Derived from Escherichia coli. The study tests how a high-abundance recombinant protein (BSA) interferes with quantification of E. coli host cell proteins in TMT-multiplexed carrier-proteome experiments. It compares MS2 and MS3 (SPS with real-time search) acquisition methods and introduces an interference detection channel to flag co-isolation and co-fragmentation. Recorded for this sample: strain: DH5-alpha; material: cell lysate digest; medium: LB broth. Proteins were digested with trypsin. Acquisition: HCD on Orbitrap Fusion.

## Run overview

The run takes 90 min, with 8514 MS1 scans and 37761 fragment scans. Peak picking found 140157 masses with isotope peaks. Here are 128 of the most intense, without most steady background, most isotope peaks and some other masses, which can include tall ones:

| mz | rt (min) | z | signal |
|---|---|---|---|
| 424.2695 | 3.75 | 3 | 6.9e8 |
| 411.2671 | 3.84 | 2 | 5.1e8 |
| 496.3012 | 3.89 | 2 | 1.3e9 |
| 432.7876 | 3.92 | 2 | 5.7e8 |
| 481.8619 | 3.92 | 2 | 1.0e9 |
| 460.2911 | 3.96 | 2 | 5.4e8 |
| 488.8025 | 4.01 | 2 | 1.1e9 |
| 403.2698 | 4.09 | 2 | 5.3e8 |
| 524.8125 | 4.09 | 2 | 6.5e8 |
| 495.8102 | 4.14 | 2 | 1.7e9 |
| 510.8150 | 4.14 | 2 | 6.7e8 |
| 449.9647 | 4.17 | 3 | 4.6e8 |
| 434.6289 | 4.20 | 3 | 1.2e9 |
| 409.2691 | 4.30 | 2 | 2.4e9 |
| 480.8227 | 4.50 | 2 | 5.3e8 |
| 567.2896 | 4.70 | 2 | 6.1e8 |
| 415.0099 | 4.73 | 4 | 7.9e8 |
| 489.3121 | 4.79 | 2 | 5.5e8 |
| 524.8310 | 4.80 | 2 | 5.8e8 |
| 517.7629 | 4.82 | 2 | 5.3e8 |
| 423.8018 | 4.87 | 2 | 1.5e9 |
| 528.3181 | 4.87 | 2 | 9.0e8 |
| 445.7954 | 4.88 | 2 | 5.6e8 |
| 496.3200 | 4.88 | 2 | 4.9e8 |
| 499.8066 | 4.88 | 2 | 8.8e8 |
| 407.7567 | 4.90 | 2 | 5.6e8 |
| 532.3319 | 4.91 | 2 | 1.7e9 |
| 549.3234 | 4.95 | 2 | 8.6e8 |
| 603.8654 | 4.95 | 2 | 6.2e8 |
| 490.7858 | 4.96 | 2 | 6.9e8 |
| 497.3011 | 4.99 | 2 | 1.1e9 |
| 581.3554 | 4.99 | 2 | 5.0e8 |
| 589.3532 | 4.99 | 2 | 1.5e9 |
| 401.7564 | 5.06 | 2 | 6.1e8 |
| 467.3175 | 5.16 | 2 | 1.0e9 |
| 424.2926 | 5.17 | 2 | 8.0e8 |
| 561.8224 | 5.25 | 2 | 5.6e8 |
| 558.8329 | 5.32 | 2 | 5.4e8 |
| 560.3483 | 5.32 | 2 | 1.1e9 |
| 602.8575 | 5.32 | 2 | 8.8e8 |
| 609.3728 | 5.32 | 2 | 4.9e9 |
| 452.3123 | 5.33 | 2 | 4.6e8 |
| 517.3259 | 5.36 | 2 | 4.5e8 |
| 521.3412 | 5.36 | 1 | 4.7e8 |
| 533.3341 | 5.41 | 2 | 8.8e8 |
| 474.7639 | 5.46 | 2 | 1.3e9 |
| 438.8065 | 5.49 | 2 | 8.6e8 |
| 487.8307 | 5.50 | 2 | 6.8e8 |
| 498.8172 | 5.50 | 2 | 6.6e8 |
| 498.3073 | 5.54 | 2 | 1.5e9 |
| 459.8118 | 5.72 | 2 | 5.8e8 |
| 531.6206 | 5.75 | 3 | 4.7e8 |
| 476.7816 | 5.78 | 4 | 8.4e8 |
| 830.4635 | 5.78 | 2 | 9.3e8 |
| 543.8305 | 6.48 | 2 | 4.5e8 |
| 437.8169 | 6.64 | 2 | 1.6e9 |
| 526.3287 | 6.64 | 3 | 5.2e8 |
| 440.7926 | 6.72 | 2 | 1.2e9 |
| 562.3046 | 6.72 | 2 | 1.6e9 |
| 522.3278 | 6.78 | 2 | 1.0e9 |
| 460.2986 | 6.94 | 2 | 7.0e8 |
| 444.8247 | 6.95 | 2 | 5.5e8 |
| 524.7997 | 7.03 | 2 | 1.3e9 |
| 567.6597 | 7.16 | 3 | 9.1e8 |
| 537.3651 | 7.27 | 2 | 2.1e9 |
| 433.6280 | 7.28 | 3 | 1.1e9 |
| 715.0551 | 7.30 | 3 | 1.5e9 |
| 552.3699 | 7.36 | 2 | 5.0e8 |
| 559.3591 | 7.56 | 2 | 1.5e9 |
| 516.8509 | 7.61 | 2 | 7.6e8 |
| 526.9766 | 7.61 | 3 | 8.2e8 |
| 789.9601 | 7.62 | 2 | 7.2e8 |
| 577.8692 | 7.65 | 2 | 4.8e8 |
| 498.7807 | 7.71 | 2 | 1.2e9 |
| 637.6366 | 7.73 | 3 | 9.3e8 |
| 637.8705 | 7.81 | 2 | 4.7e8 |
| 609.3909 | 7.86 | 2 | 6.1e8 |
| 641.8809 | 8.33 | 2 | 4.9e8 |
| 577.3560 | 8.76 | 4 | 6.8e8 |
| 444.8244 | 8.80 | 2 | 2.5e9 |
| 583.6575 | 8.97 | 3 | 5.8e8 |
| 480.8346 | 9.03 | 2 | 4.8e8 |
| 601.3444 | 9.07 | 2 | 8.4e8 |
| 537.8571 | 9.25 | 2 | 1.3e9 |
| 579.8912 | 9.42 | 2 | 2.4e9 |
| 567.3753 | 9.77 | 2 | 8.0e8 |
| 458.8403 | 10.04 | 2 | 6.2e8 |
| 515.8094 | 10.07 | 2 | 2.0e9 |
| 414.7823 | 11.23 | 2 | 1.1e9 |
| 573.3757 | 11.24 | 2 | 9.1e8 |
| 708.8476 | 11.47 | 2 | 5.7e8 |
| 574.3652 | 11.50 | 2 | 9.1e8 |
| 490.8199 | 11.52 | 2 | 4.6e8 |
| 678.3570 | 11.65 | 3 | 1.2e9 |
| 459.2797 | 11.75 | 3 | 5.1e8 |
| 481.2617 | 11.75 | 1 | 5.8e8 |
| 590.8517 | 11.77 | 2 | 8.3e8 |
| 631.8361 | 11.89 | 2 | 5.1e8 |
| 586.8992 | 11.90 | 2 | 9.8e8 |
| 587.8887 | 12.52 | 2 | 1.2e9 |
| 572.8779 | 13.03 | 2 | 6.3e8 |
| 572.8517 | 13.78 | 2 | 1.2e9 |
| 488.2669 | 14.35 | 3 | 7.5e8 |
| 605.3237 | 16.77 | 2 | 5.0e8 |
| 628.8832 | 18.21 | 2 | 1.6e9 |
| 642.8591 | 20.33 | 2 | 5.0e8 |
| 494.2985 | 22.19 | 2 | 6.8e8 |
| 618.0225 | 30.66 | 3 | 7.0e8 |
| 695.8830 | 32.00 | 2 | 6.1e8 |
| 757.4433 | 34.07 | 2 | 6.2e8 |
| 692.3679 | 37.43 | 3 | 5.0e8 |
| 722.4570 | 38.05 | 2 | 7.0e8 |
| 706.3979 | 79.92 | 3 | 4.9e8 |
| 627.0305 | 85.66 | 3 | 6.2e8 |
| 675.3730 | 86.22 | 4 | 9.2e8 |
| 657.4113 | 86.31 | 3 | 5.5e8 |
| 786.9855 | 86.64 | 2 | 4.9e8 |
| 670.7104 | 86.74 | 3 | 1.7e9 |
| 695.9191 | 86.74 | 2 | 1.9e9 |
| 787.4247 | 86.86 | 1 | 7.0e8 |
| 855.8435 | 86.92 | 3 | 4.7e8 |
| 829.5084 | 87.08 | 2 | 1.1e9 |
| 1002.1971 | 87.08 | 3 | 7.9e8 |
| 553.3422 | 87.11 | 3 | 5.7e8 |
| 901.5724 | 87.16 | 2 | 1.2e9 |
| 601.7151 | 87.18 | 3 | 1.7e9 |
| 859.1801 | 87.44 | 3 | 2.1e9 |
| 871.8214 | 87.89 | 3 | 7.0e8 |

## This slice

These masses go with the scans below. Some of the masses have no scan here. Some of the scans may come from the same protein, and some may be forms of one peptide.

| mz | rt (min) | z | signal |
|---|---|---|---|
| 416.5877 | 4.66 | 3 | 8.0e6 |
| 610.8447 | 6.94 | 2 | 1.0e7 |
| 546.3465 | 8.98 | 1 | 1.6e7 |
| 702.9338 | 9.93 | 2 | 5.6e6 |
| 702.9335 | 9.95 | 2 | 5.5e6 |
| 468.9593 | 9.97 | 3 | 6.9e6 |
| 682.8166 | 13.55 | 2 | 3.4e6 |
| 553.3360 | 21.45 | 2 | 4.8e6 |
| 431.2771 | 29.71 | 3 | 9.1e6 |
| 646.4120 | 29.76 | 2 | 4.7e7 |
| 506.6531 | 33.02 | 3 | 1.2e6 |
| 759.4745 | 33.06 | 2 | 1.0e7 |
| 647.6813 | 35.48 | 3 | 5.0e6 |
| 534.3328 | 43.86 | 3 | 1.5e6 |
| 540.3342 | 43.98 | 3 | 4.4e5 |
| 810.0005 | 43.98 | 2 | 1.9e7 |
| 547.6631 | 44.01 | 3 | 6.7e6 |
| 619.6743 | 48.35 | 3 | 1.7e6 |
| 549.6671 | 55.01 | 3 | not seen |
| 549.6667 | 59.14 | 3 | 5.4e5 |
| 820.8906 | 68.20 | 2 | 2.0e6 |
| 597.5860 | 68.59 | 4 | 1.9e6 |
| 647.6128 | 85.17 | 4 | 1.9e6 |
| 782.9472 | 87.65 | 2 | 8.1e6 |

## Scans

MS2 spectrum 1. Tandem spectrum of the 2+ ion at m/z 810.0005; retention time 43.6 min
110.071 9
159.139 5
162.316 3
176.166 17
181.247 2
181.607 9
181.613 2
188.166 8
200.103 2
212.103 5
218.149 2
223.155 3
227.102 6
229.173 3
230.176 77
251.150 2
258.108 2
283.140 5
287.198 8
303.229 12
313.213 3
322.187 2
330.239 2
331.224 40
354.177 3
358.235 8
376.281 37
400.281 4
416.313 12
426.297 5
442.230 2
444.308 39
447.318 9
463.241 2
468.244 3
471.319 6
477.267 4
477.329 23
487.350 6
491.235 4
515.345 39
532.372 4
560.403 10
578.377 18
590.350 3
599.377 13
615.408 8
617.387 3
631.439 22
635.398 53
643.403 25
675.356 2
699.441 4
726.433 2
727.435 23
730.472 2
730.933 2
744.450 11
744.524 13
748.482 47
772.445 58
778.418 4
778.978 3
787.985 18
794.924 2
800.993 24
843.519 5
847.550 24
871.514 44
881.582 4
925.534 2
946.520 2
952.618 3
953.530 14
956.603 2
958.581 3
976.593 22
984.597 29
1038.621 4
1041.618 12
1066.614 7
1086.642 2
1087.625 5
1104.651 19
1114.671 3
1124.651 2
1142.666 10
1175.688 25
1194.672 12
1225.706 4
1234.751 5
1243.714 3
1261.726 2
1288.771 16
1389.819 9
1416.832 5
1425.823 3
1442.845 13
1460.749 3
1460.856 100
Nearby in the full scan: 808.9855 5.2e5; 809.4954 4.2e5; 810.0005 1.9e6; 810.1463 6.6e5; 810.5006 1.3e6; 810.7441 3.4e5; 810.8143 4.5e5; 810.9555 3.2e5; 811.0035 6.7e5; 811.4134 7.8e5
Leading candidate: (tmt)-TLAQEVLGTTK(tmt)
Match confidence: very high
Protein: Lysine--tRNA ligase, heat inducible (lysU, P0A8N6)
Annotation:
200.103 int(AQ)
258.108 int(QE)
303.229 a1
331.224 b1
376.281 y1
416.313 a2
426.297 b2-H2O
442.230 int(LAQE)
444.308 b2
477.329 y2
487.350 a3
515.345 b3
578.377 y3
615.408 a4
617.387 y4-H2O
635.398 y4
643.403 b4
730.472 y5-H2O
744.450 a5
748.482 y5
772.445 b5
800.993 parent-H2O++
843.519 a6
847.550 y6
871.514 b6
956.603 a7
958.581 y7-H2O
976.593 y7
984.597 b7
1041.618 b8
1086.642 y8-H2O
1087.625 y8-NH3
1104.651 y8
1114.671 a9
1124.651 b9-H2O
1142.666 b9
1175.688 y9
1225.706 b10-H2O
1243.714 b10
1288.771 y10

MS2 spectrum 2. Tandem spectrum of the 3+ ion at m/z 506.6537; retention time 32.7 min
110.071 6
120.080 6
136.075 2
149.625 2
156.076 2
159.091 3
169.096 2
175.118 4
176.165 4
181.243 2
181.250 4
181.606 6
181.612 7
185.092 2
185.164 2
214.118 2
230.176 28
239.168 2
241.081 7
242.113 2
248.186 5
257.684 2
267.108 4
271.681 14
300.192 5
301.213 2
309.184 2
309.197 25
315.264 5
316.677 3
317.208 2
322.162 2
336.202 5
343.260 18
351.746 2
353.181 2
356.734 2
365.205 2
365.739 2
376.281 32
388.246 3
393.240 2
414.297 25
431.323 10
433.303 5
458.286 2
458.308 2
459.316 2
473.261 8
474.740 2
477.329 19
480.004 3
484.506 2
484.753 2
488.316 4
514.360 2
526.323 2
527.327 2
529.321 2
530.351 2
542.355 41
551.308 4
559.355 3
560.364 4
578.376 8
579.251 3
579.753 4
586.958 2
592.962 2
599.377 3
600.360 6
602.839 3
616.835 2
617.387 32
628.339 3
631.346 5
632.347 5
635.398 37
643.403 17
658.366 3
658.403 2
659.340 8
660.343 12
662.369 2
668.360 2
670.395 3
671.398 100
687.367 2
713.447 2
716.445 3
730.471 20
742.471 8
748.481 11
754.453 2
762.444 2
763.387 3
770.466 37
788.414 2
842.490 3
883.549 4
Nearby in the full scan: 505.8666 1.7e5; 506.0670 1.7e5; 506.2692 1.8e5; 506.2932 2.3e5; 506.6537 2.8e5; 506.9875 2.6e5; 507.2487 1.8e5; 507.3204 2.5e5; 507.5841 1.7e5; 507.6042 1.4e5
Against scan 1, this peptide measures about 101.05 Da lighter. The peaks in common include scan 1's y1, y2, y3, y4 and y5. Moved by the same mass: scan 1's b2 to 343.260 (b1 here), b3 to 414.297 (b2 here), b4 to 542.355 (b3 here), b5 to 671.398 (b4 here), b6 to 770.466 (b5 here).
Leading candidate: (tmt)-LAQEVLGTTK(tmt)
Match confidence: very high
Protein: Lysine--tRNA ligase, heat inducible (lysU, P0A8N6)
Annotation:
239.168 y2++
309.197 y4-H2O++
315.264 a1
343.260 b1
365.739 y5-H2O++
376.281 y1
414.297 b2
459.316 y2-H2O
477.329 y2
514.360 a3
542.355 b3
560.364 y3-H2O
578.376 y3
617.387 y4-H2O
635.398 y4
643.403 a4
671.398 b4
730.471 y5-H2O
742.471 a5
748.481 y5
770.466 b5
883.549 b6

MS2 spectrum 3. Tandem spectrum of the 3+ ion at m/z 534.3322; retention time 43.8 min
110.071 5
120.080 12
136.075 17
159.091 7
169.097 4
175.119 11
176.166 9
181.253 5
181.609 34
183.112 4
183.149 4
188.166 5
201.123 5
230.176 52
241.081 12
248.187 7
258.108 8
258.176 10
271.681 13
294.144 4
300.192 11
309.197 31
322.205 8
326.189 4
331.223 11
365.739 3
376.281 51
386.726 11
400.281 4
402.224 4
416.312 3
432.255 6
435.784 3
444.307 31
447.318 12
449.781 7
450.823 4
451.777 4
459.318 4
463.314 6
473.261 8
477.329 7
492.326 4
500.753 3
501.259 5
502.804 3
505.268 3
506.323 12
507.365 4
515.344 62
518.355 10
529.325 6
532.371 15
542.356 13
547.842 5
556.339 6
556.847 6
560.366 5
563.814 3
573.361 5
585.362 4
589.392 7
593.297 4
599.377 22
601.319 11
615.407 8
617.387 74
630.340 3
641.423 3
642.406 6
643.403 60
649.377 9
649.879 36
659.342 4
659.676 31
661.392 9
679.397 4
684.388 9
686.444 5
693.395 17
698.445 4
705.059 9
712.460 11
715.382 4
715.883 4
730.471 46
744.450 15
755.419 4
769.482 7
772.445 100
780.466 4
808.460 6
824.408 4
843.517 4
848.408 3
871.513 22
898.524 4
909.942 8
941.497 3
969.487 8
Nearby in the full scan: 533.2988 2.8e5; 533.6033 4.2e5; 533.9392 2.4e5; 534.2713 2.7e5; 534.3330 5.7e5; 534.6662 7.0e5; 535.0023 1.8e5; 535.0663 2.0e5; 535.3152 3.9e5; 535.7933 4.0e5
Relative to scan 1, this peptide measures about 18.01 Da lighter. The peaks in common include that scan's b1, b2, b3, b4, b5, b6, y1 and y2. Shifted by that mass: scan 1's y3 to 560.366, y4 to 617.387, y5 to 730.471.
Leading candidate: (tmt)-TLAQEVLGT(-h2o)TK(tmt)
Match confidence: moderate
Close rivals: (tmt)-TLAQEVLGTT(-h2o)K(tmt) (very low)
Localization is not certain.
Protein: Lysine--tRNA ligase, heat inducible (lysU, P0A8N6)
Annotation, assuming the first:
271.681 y3-H2O++
300.192 y4-H2O++
309.197 y4++
331.223 b1
365.739 y5++
376.281 y1
416.312 a2
444.307 b2
459.318 y2-H2O
477.329 y2
515.344 b3
542.356 y3-H2O
560.366 y3
599.377 y4-H2O
615.407 a4
617.387 y4
643.403 b4
712.460 y5-H2O
730.471 y5
744.450 a5
755.419 b5-NH3
772.445 b5
843.517 a6
871.513 b6

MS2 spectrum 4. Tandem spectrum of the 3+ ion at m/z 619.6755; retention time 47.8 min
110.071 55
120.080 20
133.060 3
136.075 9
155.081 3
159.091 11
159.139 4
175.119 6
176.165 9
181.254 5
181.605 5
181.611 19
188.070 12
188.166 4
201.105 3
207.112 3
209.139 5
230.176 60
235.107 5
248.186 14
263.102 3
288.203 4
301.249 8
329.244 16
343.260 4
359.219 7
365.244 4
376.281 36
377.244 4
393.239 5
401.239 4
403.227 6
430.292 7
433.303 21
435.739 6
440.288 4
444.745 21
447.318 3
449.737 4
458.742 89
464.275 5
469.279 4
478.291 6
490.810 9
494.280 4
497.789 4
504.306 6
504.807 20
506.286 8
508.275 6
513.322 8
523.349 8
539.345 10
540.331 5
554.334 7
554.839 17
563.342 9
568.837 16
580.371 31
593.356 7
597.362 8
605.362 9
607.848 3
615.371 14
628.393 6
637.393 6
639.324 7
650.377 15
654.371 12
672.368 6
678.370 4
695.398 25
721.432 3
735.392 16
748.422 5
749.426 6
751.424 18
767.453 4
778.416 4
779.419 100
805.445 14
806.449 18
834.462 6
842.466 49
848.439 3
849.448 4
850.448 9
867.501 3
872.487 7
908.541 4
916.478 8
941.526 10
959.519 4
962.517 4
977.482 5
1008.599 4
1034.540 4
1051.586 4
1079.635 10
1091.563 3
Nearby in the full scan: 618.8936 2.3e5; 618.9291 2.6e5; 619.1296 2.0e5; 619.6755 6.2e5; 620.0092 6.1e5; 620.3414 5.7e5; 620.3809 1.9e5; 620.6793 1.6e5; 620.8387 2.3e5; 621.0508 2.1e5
Leading candidate: (tmt)-VTYGEHVFDFGK(tmt)
Match confidence: very high
Protein: Lysine--tRNA ligase, heat inducible (lysU, P0A8N6)
Annotation:
110.071 imm. H
120.080 imm. F
136.075 imm. Y
235.107 int(FD-CO)
263.102 int(FD)
301.249 a1
329.244 b1
376.281 y1
430.292 b2
433.303 y2
449.737 b6-H2O++
458.742 b6++
508.275 b7++
563.342 y3-NH3
580.371 y3
593.356 b3
639.324 b9++
650.377 b4
678.370 y4-NH3
695.398 y4
751.424 a5
779.419 b5
842.466 y5
916.478 b6
941.526 y6

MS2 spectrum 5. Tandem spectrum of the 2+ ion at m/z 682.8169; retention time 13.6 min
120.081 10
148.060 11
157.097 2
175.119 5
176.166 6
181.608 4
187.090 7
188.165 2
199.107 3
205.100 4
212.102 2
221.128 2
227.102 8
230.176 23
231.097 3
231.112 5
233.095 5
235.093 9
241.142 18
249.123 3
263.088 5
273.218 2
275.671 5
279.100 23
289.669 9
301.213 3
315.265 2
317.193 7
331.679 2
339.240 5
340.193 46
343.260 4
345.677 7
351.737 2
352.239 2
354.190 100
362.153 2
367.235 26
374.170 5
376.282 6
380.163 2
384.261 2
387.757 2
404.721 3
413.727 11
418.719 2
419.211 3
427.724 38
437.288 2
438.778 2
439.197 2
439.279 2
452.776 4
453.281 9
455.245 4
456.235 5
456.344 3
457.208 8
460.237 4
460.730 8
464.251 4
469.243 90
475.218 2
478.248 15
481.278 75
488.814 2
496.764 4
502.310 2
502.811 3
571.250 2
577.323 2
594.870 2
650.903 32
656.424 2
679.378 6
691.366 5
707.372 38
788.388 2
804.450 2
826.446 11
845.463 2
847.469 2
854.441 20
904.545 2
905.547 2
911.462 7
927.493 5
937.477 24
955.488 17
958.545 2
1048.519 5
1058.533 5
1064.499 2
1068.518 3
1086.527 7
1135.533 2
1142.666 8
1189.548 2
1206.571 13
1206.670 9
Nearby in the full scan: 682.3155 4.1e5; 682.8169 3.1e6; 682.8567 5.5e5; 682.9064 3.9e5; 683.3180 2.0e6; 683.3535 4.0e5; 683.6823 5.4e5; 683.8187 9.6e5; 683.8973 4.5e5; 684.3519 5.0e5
Leading candidate: (tmt)-HNPEFTMME
Match confidence: very high
Protein: Lysine--tRNA ligase, heat inducible (lysU, P0A8N6) (or a close relative)
Annotation:
120.081 imm. F
148.060 y1
199.107 int(PE-CO)
205.100 int(TM-CO)
212.102 int(NP)
221.128 int(FT-CO)
227.102 int(PE)
231.112 int(FT-H2O)
233.095 int(TM)
235.093 int(MM-CO)
249.123 int(FT)
263.088 int(MM)
279.100 y2
339.240 a1
345.677 b4-NH3++
354.190 b4++
362.153 int(FTM-H2O)
367.235 b1
374.170 int(PEF)
380.163 int(FTM)
418.719 b5-H2O++
419.211 b5-NH3++
427.724 b5++
453.281 a2
464.251 b2-NH3
469.243 b6-H2O++
475.218 int(PEFT)
478.248 b6++
481.278 b2
679.378 a4
707.372 b4
826.446 a5
854.441 b5
927.493 a6
937.477 b6-H2O
955.488 b6
1058.533 a7
1068.518 b7-H2O
1086.527 b7

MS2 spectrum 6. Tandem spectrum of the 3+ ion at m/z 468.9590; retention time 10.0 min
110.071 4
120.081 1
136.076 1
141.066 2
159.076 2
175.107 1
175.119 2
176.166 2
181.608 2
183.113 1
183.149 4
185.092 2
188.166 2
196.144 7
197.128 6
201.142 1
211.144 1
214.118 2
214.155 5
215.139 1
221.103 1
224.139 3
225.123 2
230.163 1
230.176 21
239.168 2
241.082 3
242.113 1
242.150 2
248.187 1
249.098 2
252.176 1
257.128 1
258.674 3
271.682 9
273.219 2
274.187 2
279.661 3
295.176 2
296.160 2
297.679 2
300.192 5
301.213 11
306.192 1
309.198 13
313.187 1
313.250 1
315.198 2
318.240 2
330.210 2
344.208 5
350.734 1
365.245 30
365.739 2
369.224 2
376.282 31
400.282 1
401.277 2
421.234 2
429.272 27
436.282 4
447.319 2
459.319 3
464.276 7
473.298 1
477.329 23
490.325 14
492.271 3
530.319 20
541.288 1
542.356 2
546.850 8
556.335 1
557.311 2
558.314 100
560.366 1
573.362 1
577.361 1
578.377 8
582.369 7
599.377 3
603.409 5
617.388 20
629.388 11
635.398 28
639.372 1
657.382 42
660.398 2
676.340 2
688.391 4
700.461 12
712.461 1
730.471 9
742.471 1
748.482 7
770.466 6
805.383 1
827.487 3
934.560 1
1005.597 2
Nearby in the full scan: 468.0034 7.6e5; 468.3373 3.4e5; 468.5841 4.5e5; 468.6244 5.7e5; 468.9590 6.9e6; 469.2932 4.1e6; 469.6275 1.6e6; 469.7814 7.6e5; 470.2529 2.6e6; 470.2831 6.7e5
Against scan 2, this peptide measures about 113.08 Da lighter. Shared peaks include that scan's y1, y2, y2++, y3, y4 and y5. Shifted by that mass: scan 2's b2 to 301.213 (b1 here), b3 to 429.272 (b2 here), b4 to 558.314 (b3 here), b5 to 657.382 (b4 here), b6 to 770.466 (b5 here).
Leading candidate: (tmt)-AQEVLGTTK(tmt)
Match confidence: very high
Protein: Lysine--tRNA ligase, heat inducible (lysU, P0A8N6)
Annotation:
141.066 int(GT-H2O)
159.076 int(GT)
230.163 y2-H2O++
239.168 y2++
273.219 a1
301.213 b1
309.198 y4-H2O++
365.739 y5-H2O++
376.282 y1
401.277 a2
429.272 b2
459.319 y2-H2O
477.329 y2
530.319 a3
541.288 b3-NH3
558.314 b3
560.366 y3-H2O
578.377 y3
617.388 y4-H2O
629.388 a4
635.398 y4
639.372 b4-H2O
657.382 b4
730.471 y5-H2O
742.471 a5
748.482 y5
770.466 b5
827.487 b6

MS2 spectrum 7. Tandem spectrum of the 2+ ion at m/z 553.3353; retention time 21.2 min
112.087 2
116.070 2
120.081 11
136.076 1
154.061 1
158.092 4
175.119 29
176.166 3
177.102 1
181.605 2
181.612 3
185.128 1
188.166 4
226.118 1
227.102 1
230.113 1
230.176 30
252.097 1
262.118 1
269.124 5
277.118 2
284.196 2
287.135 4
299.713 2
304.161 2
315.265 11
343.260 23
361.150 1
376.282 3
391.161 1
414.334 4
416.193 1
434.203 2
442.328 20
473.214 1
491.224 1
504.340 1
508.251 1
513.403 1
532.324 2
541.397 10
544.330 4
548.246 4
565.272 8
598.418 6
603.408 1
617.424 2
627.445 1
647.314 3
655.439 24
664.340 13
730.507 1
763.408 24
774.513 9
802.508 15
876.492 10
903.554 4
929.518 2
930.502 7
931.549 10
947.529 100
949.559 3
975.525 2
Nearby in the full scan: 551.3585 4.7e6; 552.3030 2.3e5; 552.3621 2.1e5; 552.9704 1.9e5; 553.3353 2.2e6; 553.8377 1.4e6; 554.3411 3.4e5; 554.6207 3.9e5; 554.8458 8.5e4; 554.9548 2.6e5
Leading candidate: (tmt)-LVVGGFER
Match confidence: very high
Protein: Lysine--tRNA ligase, heat inducible (lysU, P0A8N6) (or a close relative)
Annotation:
112.087 imm. R-NH3
120.081 imm. F
158.092 y1-NH3
175.119 y1
262.118 int(GGF)
277.118 int(FE)
287.135 y2-NH3
304.161 y2
315.265 a1
343.260 b1
391.161 int(GGFE)
414.334 a2
434.203 y3-NH3
442.328 b2
491.224 y4-NH3
508.251 y4
513.403 a3
541.397 b3
544.330 parent-H2O++
548.246 y5-NH3
565.272 y5
598.418 b4
627.445 a5
647.314 y6-NH3
655.439 b5
664.340 y6
763.408 y7
774.513 a6
802.508 b6
903.554 a7
931.549 b7

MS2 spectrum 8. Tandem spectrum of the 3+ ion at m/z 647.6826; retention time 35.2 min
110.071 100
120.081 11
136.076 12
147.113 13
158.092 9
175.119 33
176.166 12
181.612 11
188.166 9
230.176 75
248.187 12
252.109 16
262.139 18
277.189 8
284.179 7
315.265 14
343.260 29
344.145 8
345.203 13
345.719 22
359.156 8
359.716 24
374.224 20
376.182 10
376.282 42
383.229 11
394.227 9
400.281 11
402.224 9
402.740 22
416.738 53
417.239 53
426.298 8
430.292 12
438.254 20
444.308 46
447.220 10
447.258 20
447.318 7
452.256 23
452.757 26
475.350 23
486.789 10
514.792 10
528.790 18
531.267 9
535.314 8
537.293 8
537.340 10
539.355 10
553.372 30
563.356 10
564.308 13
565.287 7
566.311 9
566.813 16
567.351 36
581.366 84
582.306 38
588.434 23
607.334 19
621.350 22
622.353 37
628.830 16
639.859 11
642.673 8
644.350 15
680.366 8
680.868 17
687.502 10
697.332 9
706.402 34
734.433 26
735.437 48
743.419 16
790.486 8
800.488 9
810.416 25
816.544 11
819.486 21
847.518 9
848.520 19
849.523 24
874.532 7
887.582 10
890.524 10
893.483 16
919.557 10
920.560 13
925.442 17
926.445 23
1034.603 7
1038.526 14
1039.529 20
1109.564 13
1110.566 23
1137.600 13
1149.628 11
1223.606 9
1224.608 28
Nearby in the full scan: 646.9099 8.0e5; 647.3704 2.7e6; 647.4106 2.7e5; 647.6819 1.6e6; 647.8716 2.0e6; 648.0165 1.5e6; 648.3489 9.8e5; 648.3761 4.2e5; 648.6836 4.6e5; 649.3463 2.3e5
Leading candidate: (tmt)-ITHHNALDLDMYLR
Match confidence: very high
Protein: Lysine--tRNA ligase, heat inducible (lysU, P0A8N6) (or a close relative)
Annotation:
110.071 imm. H
136.076 imm. Y
158.092 y1-NH3
175.119 y1
315.265 a1
343.260 b1
344.145 int(DLD)
359.716 b4++
416.738 b5++
417.239 b5++ 13C
426.298 b2-H2O
444.308 b2
452.256 b6++
452.757 b6++ 13C
553.372 a3
563.356 b3-H2O
565.287 y4-NH3
566.311 b8++
581.366 b3
582.306 y4
680.366 b10++
697.332 y5
810.416 y6
925.442 y7
1038.526 y8
1109.564 y9
1223.606 y10

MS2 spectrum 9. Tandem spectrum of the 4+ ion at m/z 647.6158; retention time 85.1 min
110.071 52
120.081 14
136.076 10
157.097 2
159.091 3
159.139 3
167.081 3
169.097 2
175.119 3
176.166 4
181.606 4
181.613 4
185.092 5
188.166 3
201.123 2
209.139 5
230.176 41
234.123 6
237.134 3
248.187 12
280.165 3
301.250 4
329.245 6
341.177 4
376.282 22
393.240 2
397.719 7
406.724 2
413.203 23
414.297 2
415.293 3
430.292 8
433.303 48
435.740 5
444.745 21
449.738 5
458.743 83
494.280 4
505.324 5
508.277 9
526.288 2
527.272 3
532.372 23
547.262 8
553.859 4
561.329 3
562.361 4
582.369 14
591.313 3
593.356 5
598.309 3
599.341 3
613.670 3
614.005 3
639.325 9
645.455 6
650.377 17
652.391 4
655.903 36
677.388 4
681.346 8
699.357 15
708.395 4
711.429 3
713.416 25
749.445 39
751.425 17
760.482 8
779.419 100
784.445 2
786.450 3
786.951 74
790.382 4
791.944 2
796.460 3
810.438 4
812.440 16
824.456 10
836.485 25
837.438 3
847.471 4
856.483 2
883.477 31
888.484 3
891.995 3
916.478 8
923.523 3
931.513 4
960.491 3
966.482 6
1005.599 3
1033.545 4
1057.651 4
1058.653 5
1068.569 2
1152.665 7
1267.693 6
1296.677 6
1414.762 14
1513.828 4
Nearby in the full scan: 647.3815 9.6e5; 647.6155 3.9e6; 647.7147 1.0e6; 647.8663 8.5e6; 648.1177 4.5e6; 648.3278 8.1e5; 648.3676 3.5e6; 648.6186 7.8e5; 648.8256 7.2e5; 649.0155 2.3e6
Against scan 4, the neutral mass is about 730.43 Da heavier. The peaks in common include scan 4's b3, b4, b5, b6, b6++, b7++, b9++ and y1.
Leading candidate: (tmt)-VTYGEHVFDFGK(tmt)PFEK(tmt)
Match confidence: very high
Protein: Lysine--tRNA ligase, heat inducible (lysU, P0A8N6)
Annotation:
110.071 imm. H
120.081 imm. F
136.076 imm. Y
209.139 int(HV-CO)
237.134 int(HV)
301.250 a1
329.245 b1
376.282 y1
415.293 int(GK(tmt))
430.292 b2
449.738 b6-H2O++
458.743 b6++
505.324 y2
508.277 b7++
553.859 y5++
562.361 int(FGK(tmt))
582.369 y6++
593.356 b3
613.670 b12+++
614.005 b12+++ 13C
639.325 b9++
650.377 b4
652.391 y3
655.903 y7++
677.388 int(DFGK(tmt))
713.416 y8++
749.445 y4
751.425 a5
779.419 b5
786.951 y9++
836.485 y10++
888.484 a6
916.478 b6
1033.545 b14-NH3++

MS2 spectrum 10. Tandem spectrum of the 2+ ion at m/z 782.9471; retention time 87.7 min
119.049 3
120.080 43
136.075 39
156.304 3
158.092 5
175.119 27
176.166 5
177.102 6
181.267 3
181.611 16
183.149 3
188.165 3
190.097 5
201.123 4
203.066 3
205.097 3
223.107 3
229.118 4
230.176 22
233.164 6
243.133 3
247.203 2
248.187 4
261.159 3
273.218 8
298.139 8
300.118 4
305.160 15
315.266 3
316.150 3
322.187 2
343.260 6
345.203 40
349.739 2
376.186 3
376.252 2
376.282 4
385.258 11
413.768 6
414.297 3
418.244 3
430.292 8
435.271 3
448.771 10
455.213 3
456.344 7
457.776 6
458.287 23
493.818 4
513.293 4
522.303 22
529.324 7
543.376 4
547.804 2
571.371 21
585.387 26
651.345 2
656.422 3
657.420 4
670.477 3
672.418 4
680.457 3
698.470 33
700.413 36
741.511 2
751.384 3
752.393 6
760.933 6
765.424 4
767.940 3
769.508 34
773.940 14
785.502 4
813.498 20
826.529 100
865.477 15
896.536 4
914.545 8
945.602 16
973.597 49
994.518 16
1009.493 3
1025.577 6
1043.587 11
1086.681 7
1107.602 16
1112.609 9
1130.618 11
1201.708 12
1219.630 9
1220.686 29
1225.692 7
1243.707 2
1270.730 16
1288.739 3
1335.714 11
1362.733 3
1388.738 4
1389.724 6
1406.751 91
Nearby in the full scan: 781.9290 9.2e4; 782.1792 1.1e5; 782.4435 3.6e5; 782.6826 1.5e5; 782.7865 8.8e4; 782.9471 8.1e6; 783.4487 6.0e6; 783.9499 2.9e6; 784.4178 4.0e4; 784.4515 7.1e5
Leading candidate: (tmt)-DLIELTESLFR
Match confidence: very high
Protein: Lysine--tRNA ligase, heat inducible (lysU, P0A8N6) (or a close relative)
Annotation:
120.080 imm. F
158.092 y1-NH3
175.119 y1
305.160 y2-NH3
322.187 y2
418.244 y3-NH3
435.271 y3
522.303 y4
543.376 a3
571.371 b3
651.345 y5
700.413 b4
752.393 y6
773.940 parent-H2O++
785.502 a5
813.498 b5
865.477 y7
896.536 b6-H2O
914.545 b6
994.518 y8
1025.577 b7-H2O
1043.587 b7
1107.602 y9
1112.609 b8-H2O
1130.618 b8
1220.686 y10
1225.692 b9-H2O
1243.707 b9

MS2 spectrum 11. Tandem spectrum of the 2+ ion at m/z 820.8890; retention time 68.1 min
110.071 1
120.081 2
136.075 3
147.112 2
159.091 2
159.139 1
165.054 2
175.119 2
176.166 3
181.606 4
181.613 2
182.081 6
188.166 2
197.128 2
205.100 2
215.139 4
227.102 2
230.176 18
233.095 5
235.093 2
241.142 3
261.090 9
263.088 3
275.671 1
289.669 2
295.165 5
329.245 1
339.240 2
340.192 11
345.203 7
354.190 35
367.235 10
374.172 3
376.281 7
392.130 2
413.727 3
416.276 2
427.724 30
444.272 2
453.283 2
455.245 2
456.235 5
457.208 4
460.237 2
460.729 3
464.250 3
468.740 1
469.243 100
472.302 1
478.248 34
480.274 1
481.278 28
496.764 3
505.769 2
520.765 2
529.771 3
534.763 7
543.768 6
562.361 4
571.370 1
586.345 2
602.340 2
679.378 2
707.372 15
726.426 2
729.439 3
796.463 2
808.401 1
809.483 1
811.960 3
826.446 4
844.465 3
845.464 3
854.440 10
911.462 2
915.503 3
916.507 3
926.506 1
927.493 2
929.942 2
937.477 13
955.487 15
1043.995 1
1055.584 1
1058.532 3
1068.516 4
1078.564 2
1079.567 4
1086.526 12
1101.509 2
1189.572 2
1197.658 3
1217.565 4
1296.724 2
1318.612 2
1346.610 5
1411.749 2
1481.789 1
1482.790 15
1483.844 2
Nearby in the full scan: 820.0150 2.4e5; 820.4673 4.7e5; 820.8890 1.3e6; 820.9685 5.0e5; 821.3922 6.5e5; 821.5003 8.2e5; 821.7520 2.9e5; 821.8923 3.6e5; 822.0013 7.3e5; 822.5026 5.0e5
Relative to scan 5, this peptide measures about 276.14 Da heavier. Shared peaks include that scan's b1, b2, b4, b5, b5++, b6, b6++ and b7.
Leading candidate: (tmt)-HNPEFTMMELY
Match confidence: very high
Protein: Lysine--tRNA ligase, heat inducible (lysU, P0A8N6) (or a close relative)
Annotation:
110.071 imm. H
120.081 imm. F
136.075 imm. Y
182.081 y1
205.100 int(TM-CO)
227.102 int(PE)
233.095 int(TM)
235.093 int(MM-CO)
261.090 int(ME)
263.088 int(MM)
295.165 y2
339.240 a1
367.235 b1
374.172 int(PEF)
392.130 int(MME)
427.724 b5++
453.283 a2
464.250 b2-NH3
469.243 b6-H2O++
478.248 b6++
481.278 b2
534.763 b7-H2O++
543.768 b7++
679.378 a4
707.372 b4
826.446 a5
854.440 b5
927.493 a6
937.477 b6-H2O
955.487 b6
1058.532 a7
1068.516 b7-H2O
1086.526 b7
1189.572 a8
1217.565 b8
1318.612 a9
1346.610 b9

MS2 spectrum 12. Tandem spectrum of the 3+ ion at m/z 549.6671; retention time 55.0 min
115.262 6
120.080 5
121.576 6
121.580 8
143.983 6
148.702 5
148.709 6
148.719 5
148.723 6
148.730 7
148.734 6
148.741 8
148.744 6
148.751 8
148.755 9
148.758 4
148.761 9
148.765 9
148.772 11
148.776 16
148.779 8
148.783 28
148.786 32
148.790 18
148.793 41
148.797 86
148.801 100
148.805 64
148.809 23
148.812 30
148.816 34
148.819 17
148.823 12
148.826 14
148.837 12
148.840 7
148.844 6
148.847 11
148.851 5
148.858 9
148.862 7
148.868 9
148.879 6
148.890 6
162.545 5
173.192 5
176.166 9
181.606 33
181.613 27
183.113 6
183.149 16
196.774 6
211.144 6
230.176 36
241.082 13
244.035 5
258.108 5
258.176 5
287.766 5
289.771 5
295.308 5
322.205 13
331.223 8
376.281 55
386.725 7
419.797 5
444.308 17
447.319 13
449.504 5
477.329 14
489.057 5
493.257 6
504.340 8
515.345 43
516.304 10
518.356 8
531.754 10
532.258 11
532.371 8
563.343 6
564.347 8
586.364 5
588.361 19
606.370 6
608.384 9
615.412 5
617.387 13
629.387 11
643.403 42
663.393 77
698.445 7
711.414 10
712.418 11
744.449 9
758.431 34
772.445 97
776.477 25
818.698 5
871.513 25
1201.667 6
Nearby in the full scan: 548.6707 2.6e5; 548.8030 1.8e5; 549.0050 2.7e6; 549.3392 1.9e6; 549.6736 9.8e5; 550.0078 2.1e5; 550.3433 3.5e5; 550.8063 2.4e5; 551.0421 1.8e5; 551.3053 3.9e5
Compared with scan 1, this peptide measures about 27.99 Da heavier. Shared peaks include that scan's b1, b2, b3, b4, b5, b6, y1 and y2. Moved by the same mass: that scan's y3 to 606.370, y4 to 663.393, y5 to 776.477.
Leading candidate: (tmt)-TLAQEVLGT(fo)TK(tmt)
Match confidence: high
Protein: Lysine--tRNA ligase, heat inducible (lysU, P0A8N6)
Annotation:
331.223 b1
376.281 y1
444.308 b2
477.329 y2
515.345 b3
588.361 y3-H2O
606.370 y3
615.412 a4
643.403 b4
663.393 y4
744.449 a5
772.445 b5
776.477 y5
871.513 b6

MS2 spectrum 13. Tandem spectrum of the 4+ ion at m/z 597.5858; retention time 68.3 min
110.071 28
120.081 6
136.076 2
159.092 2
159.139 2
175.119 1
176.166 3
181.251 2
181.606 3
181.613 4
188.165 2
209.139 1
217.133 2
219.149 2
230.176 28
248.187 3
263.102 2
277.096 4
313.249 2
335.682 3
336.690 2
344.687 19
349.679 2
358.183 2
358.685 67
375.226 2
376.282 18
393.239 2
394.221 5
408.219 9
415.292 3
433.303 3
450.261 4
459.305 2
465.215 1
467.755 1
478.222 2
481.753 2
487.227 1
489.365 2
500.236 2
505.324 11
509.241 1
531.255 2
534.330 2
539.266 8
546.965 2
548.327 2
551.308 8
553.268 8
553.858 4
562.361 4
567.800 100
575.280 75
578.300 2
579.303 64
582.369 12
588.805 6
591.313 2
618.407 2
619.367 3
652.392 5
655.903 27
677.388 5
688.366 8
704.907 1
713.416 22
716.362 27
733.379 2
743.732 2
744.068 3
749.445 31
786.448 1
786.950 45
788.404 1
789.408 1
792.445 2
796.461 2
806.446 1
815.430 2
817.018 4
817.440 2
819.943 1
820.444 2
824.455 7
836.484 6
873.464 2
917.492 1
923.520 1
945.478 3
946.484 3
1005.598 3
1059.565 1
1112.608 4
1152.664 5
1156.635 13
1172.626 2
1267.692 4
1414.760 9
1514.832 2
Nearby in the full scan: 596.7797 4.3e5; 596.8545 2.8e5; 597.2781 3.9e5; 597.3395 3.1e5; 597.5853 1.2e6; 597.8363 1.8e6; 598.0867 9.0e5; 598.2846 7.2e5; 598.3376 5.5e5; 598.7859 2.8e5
Relative to scan 9, this peptide measures about 200.12 Da lighter. Recurring here: that scan's y3, y4, y5++, y6++, y7++, y8++, y9++ and y10++. Shifted by that mass, divided by the ion's charge: scan 9's b3 to 393.239 (b1 here), b4 to 450.261 (b2 here), b5 to 579.303 (b3 here), b6 to 716.362 (b4 here), b6++ to 358.685 (b4++ here).
Leading candidate: (tmt)-YGEHVFDFGK(tmt)PFEK(tmt)
Match confidence: very high
Protein: Lysine--tRNA ligase, heat inducible (lysU, P0A8N6)
Annotation:
110.071 imm. H
120.081 imm. F
136.076 imm. Y
263.102 int(FD)
349.679 b4-H2O++
358.685 b4++
375.226 y4++
376.282 y1
393.239 b1
408.219 b5++
415.292 int(GK(tmt))
450.261 b2
481.753 b6++
505.324 y2
509.241 int(VFDF)
539.266 b7++
546.965 b10+++
551.308 a3
553.858 y5++
562.361 int(FGK(tmt))
579.303 b3
582.369 y6++
652.392 y3
655.903 y7++
677.388 int(DFGK(tmt))
688.366 a4
704.907 y8-NH3++
713.416 y8++
716.362 b4
749.445 y4
786.950 y9++
815.430 b5
819.943 b10++
820.444 b10++ 13C
836.484 y10++

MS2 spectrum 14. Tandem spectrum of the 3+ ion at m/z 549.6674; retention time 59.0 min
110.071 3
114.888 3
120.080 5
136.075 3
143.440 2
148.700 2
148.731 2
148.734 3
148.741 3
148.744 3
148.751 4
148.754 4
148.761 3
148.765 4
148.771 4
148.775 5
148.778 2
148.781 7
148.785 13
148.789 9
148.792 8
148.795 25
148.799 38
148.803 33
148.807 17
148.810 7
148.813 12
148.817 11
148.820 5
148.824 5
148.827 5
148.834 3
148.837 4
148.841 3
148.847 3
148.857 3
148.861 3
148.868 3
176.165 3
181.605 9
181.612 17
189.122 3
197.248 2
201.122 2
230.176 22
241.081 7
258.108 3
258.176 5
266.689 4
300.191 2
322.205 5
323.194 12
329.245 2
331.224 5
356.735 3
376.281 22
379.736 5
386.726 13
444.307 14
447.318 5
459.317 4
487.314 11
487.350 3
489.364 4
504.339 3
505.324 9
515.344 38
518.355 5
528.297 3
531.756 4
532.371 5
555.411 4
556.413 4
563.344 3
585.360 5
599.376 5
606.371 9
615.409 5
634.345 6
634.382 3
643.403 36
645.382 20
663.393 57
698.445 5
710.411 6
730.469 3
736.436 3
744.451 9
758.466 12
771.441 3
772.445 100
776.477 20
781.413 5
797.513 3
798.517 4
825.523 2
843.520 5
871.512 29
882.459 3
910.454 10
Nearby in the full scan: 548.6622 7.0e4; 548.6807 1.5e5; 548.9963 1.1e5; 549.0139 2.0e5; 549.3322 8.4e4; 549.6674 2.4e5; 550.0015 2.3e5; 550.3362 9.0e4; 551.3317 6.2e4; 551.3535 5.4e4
Same precursor as scan 12, but 4 min later. A modification may sit on another residue here, which would move the fragments between the two sites. Shared peaks include scan 12's b3, b4, b5, b6, y1, y3, y4 and y5.
Leading candidate: (tmt)-TLAQEVLGTT(fo)K(tmt)
Match confidence: high
Protein: Lysine--tRNA ligase, heat inducible (lysU, P0A8N6)
Annotation:
323.194 y4-H2O++
331.224 b1
376.281 y1
379.736 y5-H2O++
444.307 b2
487.314 y2-H2O
487.350 a3
505.324 y2
515.344 b3
606.371 y3
615.409 a4
643.403 b4
645.382 y4-H2O
663.393 y4
744.451 a5
758.466 y5-H2O
772.445 b5
776.477 y5
843.520 a6
871.512 b6

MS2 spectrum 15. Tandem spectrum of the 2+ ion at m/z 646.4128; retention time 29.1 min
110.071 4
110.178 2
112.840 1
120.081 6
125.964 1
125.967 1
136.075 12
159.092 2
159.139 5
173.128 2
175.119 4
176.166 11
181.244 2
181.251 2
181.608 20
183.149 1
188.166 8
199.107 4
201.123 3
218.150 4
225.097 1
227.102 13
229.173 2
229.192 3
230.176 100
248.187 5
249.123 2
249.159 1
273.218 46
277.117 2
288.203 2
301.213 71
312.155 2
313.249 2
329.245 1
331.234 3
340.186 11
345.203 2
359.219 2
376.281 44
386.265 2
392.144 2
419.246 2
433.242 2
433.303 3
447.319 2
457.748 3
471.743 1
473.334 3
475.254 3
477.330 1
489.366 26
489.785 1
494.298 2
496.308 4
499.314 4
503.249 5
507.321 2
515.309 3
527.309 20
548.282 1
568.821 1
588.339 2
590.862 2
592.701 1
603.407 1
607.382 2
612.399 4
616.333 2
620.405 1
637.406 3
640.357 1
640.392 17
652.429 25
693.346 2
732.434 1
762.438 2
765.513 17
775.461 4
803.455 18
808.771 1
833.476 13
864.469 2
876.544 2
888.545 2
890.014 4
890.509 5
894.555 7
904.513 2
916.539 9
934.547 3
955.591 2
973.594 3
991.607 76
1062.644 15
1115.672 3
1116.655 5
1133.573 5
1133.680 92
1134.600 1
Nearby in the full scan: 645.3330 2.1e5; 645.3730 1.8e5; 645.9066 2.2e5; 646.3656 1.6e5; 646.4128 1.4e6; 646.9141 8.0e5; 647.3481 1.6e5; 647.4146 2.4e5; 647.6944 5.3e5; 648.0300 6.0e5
Leading candidate: (tmt)-APELYLK(tmt)
Match confidence: very high
Protein: Lysine--tRNA ligase, heat inducible (lysU, P0A8N6) (or a close relative)
Annotation:
136.075 imm. Y
199.107 int(PE-CO)
227.102 int(PE)
273.218 a1
301.213 b1
376.281 y1
489.366 y2
496.308 y6++
499.314 a3
527.309 b3
612.399 a4
637.406 parent-H2O++
640.392 b4
652.429 y3
765.513 y4
775.461 a5
803.455 b5
876.544 y5-H2O
888.545 a6
894.555 y5
916.539 b6
973.594 y6-H2O
991.607 y6

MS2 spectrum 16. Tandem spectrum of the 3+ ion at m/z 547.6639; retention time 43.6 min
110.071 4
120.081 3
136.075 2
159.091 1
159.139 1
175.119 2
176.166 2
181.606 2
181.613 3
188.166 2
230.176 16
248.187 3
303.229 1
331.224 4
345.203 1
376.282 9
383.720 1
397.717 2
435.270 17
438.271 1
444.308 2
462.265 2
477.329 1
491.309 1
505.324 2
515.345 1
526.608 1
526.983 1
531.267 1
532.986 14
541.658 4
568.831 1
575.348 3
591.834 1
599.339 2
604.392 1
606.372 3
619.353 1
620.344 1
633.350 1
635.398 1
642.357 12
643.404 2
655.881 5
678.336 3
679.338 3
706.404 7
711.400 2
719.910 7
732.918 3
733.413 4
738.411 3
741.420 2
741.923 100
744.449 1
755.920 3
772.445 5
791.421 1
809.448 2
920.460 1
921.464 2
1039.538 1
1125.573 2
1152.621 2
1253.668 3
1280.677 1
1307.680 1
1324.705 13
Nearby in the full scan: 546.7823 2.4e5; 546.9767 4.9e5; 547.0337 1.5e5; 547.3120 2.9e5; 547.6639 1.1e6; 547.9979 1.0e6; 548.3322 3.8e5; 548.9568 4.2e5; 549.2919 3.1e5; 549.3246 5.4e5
Leading candidate: not identified

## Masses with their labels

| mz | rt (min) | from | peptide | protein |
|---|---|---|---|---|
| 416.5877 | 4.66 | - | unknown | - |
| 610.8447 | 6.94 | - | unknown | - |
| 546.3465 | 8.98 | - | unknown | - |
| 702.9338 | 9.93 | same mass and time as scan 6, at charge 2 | (tmt)-AQEVLGTTK(tmt) | lysU |
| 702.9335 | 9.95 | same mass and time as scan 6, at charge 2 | (tmt)-AQEVLGTTK(tmt) | lysU |
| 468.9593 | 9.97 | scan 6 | (tmt)-AQEVLGTTK(tmt) | lysU |
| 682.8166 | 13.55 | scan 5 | (tmt)-HNPEFTMME | lysU (or a close relative) |
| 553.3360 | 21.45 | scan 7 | (tmt)-LVVGGFER | lysU (or a close relative) |
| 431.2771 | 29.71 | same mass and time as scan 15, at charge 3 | (tmt)-APELYLK(tmt) | lysU (or a close relative) |
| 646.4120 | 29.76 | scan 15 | (tmt)-APELYLK(tmt) | lysU (or a close relative) |
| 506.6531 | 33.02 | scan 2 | (tmt)-LAQEVLGTTK(tmt) | lysU |
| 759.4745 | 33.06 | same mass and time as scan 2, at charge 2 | (tmt)-LAQEVLGTTK(tmt) | lysU |
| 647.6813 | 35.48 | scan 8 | (tmt)-ITHHNALDLDMYLR | lysU (or a close relative) |
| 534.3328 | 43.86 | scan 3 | (tmt)-TLAQEVLGT(-h2o)TK(tmt) (site uncertain) | lysU |
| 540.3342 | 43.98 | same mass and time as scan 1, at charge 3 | (tmt)-TLAQEVLGTTK(tmt) | lysU |
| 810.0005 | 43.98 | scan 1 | (tmt)-TLAQEVLGTTK(tmt) | lysU |
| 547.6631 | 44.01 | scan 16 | unknown | - |
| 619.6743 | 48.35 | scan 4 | (tmt)-VTYGEHVFDFGK(tmt) | lysU |
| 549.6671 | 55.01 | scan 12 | (tmt)-TLAQEVLGT(fo)TK(tmt) | lysU |
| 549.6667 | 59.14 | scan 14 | (tmt)-TLAQEVLGTT(fo)K(tmt) | lysU |
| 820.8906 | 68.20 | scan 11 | (tmt)-HNPEFTMMELY | lysU (or a close relative) |
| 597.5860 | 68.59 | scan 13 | (tmt)-YGEHVFDFGK(tmt)PFEK(tmt) | lysU |
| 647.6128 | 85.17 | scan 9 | (tmt)-VTYGEHVFDFGK(tmt)PFEK(tmt) | lysU |
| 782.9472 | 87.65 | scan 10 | (tmt)-DLIELTESLFR | lysU (or a close relative) |

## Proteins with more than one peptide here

- Scans 1, 2, 3, 4, 5, 6, 7, 8, 9, 10, 11, 12, 13, 14 and 15: 12 peptides of Lysine--tRNA ligase, heat inducible (lysU, P0A8N6). These scans cover residues 224-237, 239-245, 247-254, 271-281 and 289-326 of its 505 residues. 6 of the peptides could also come from a close relative.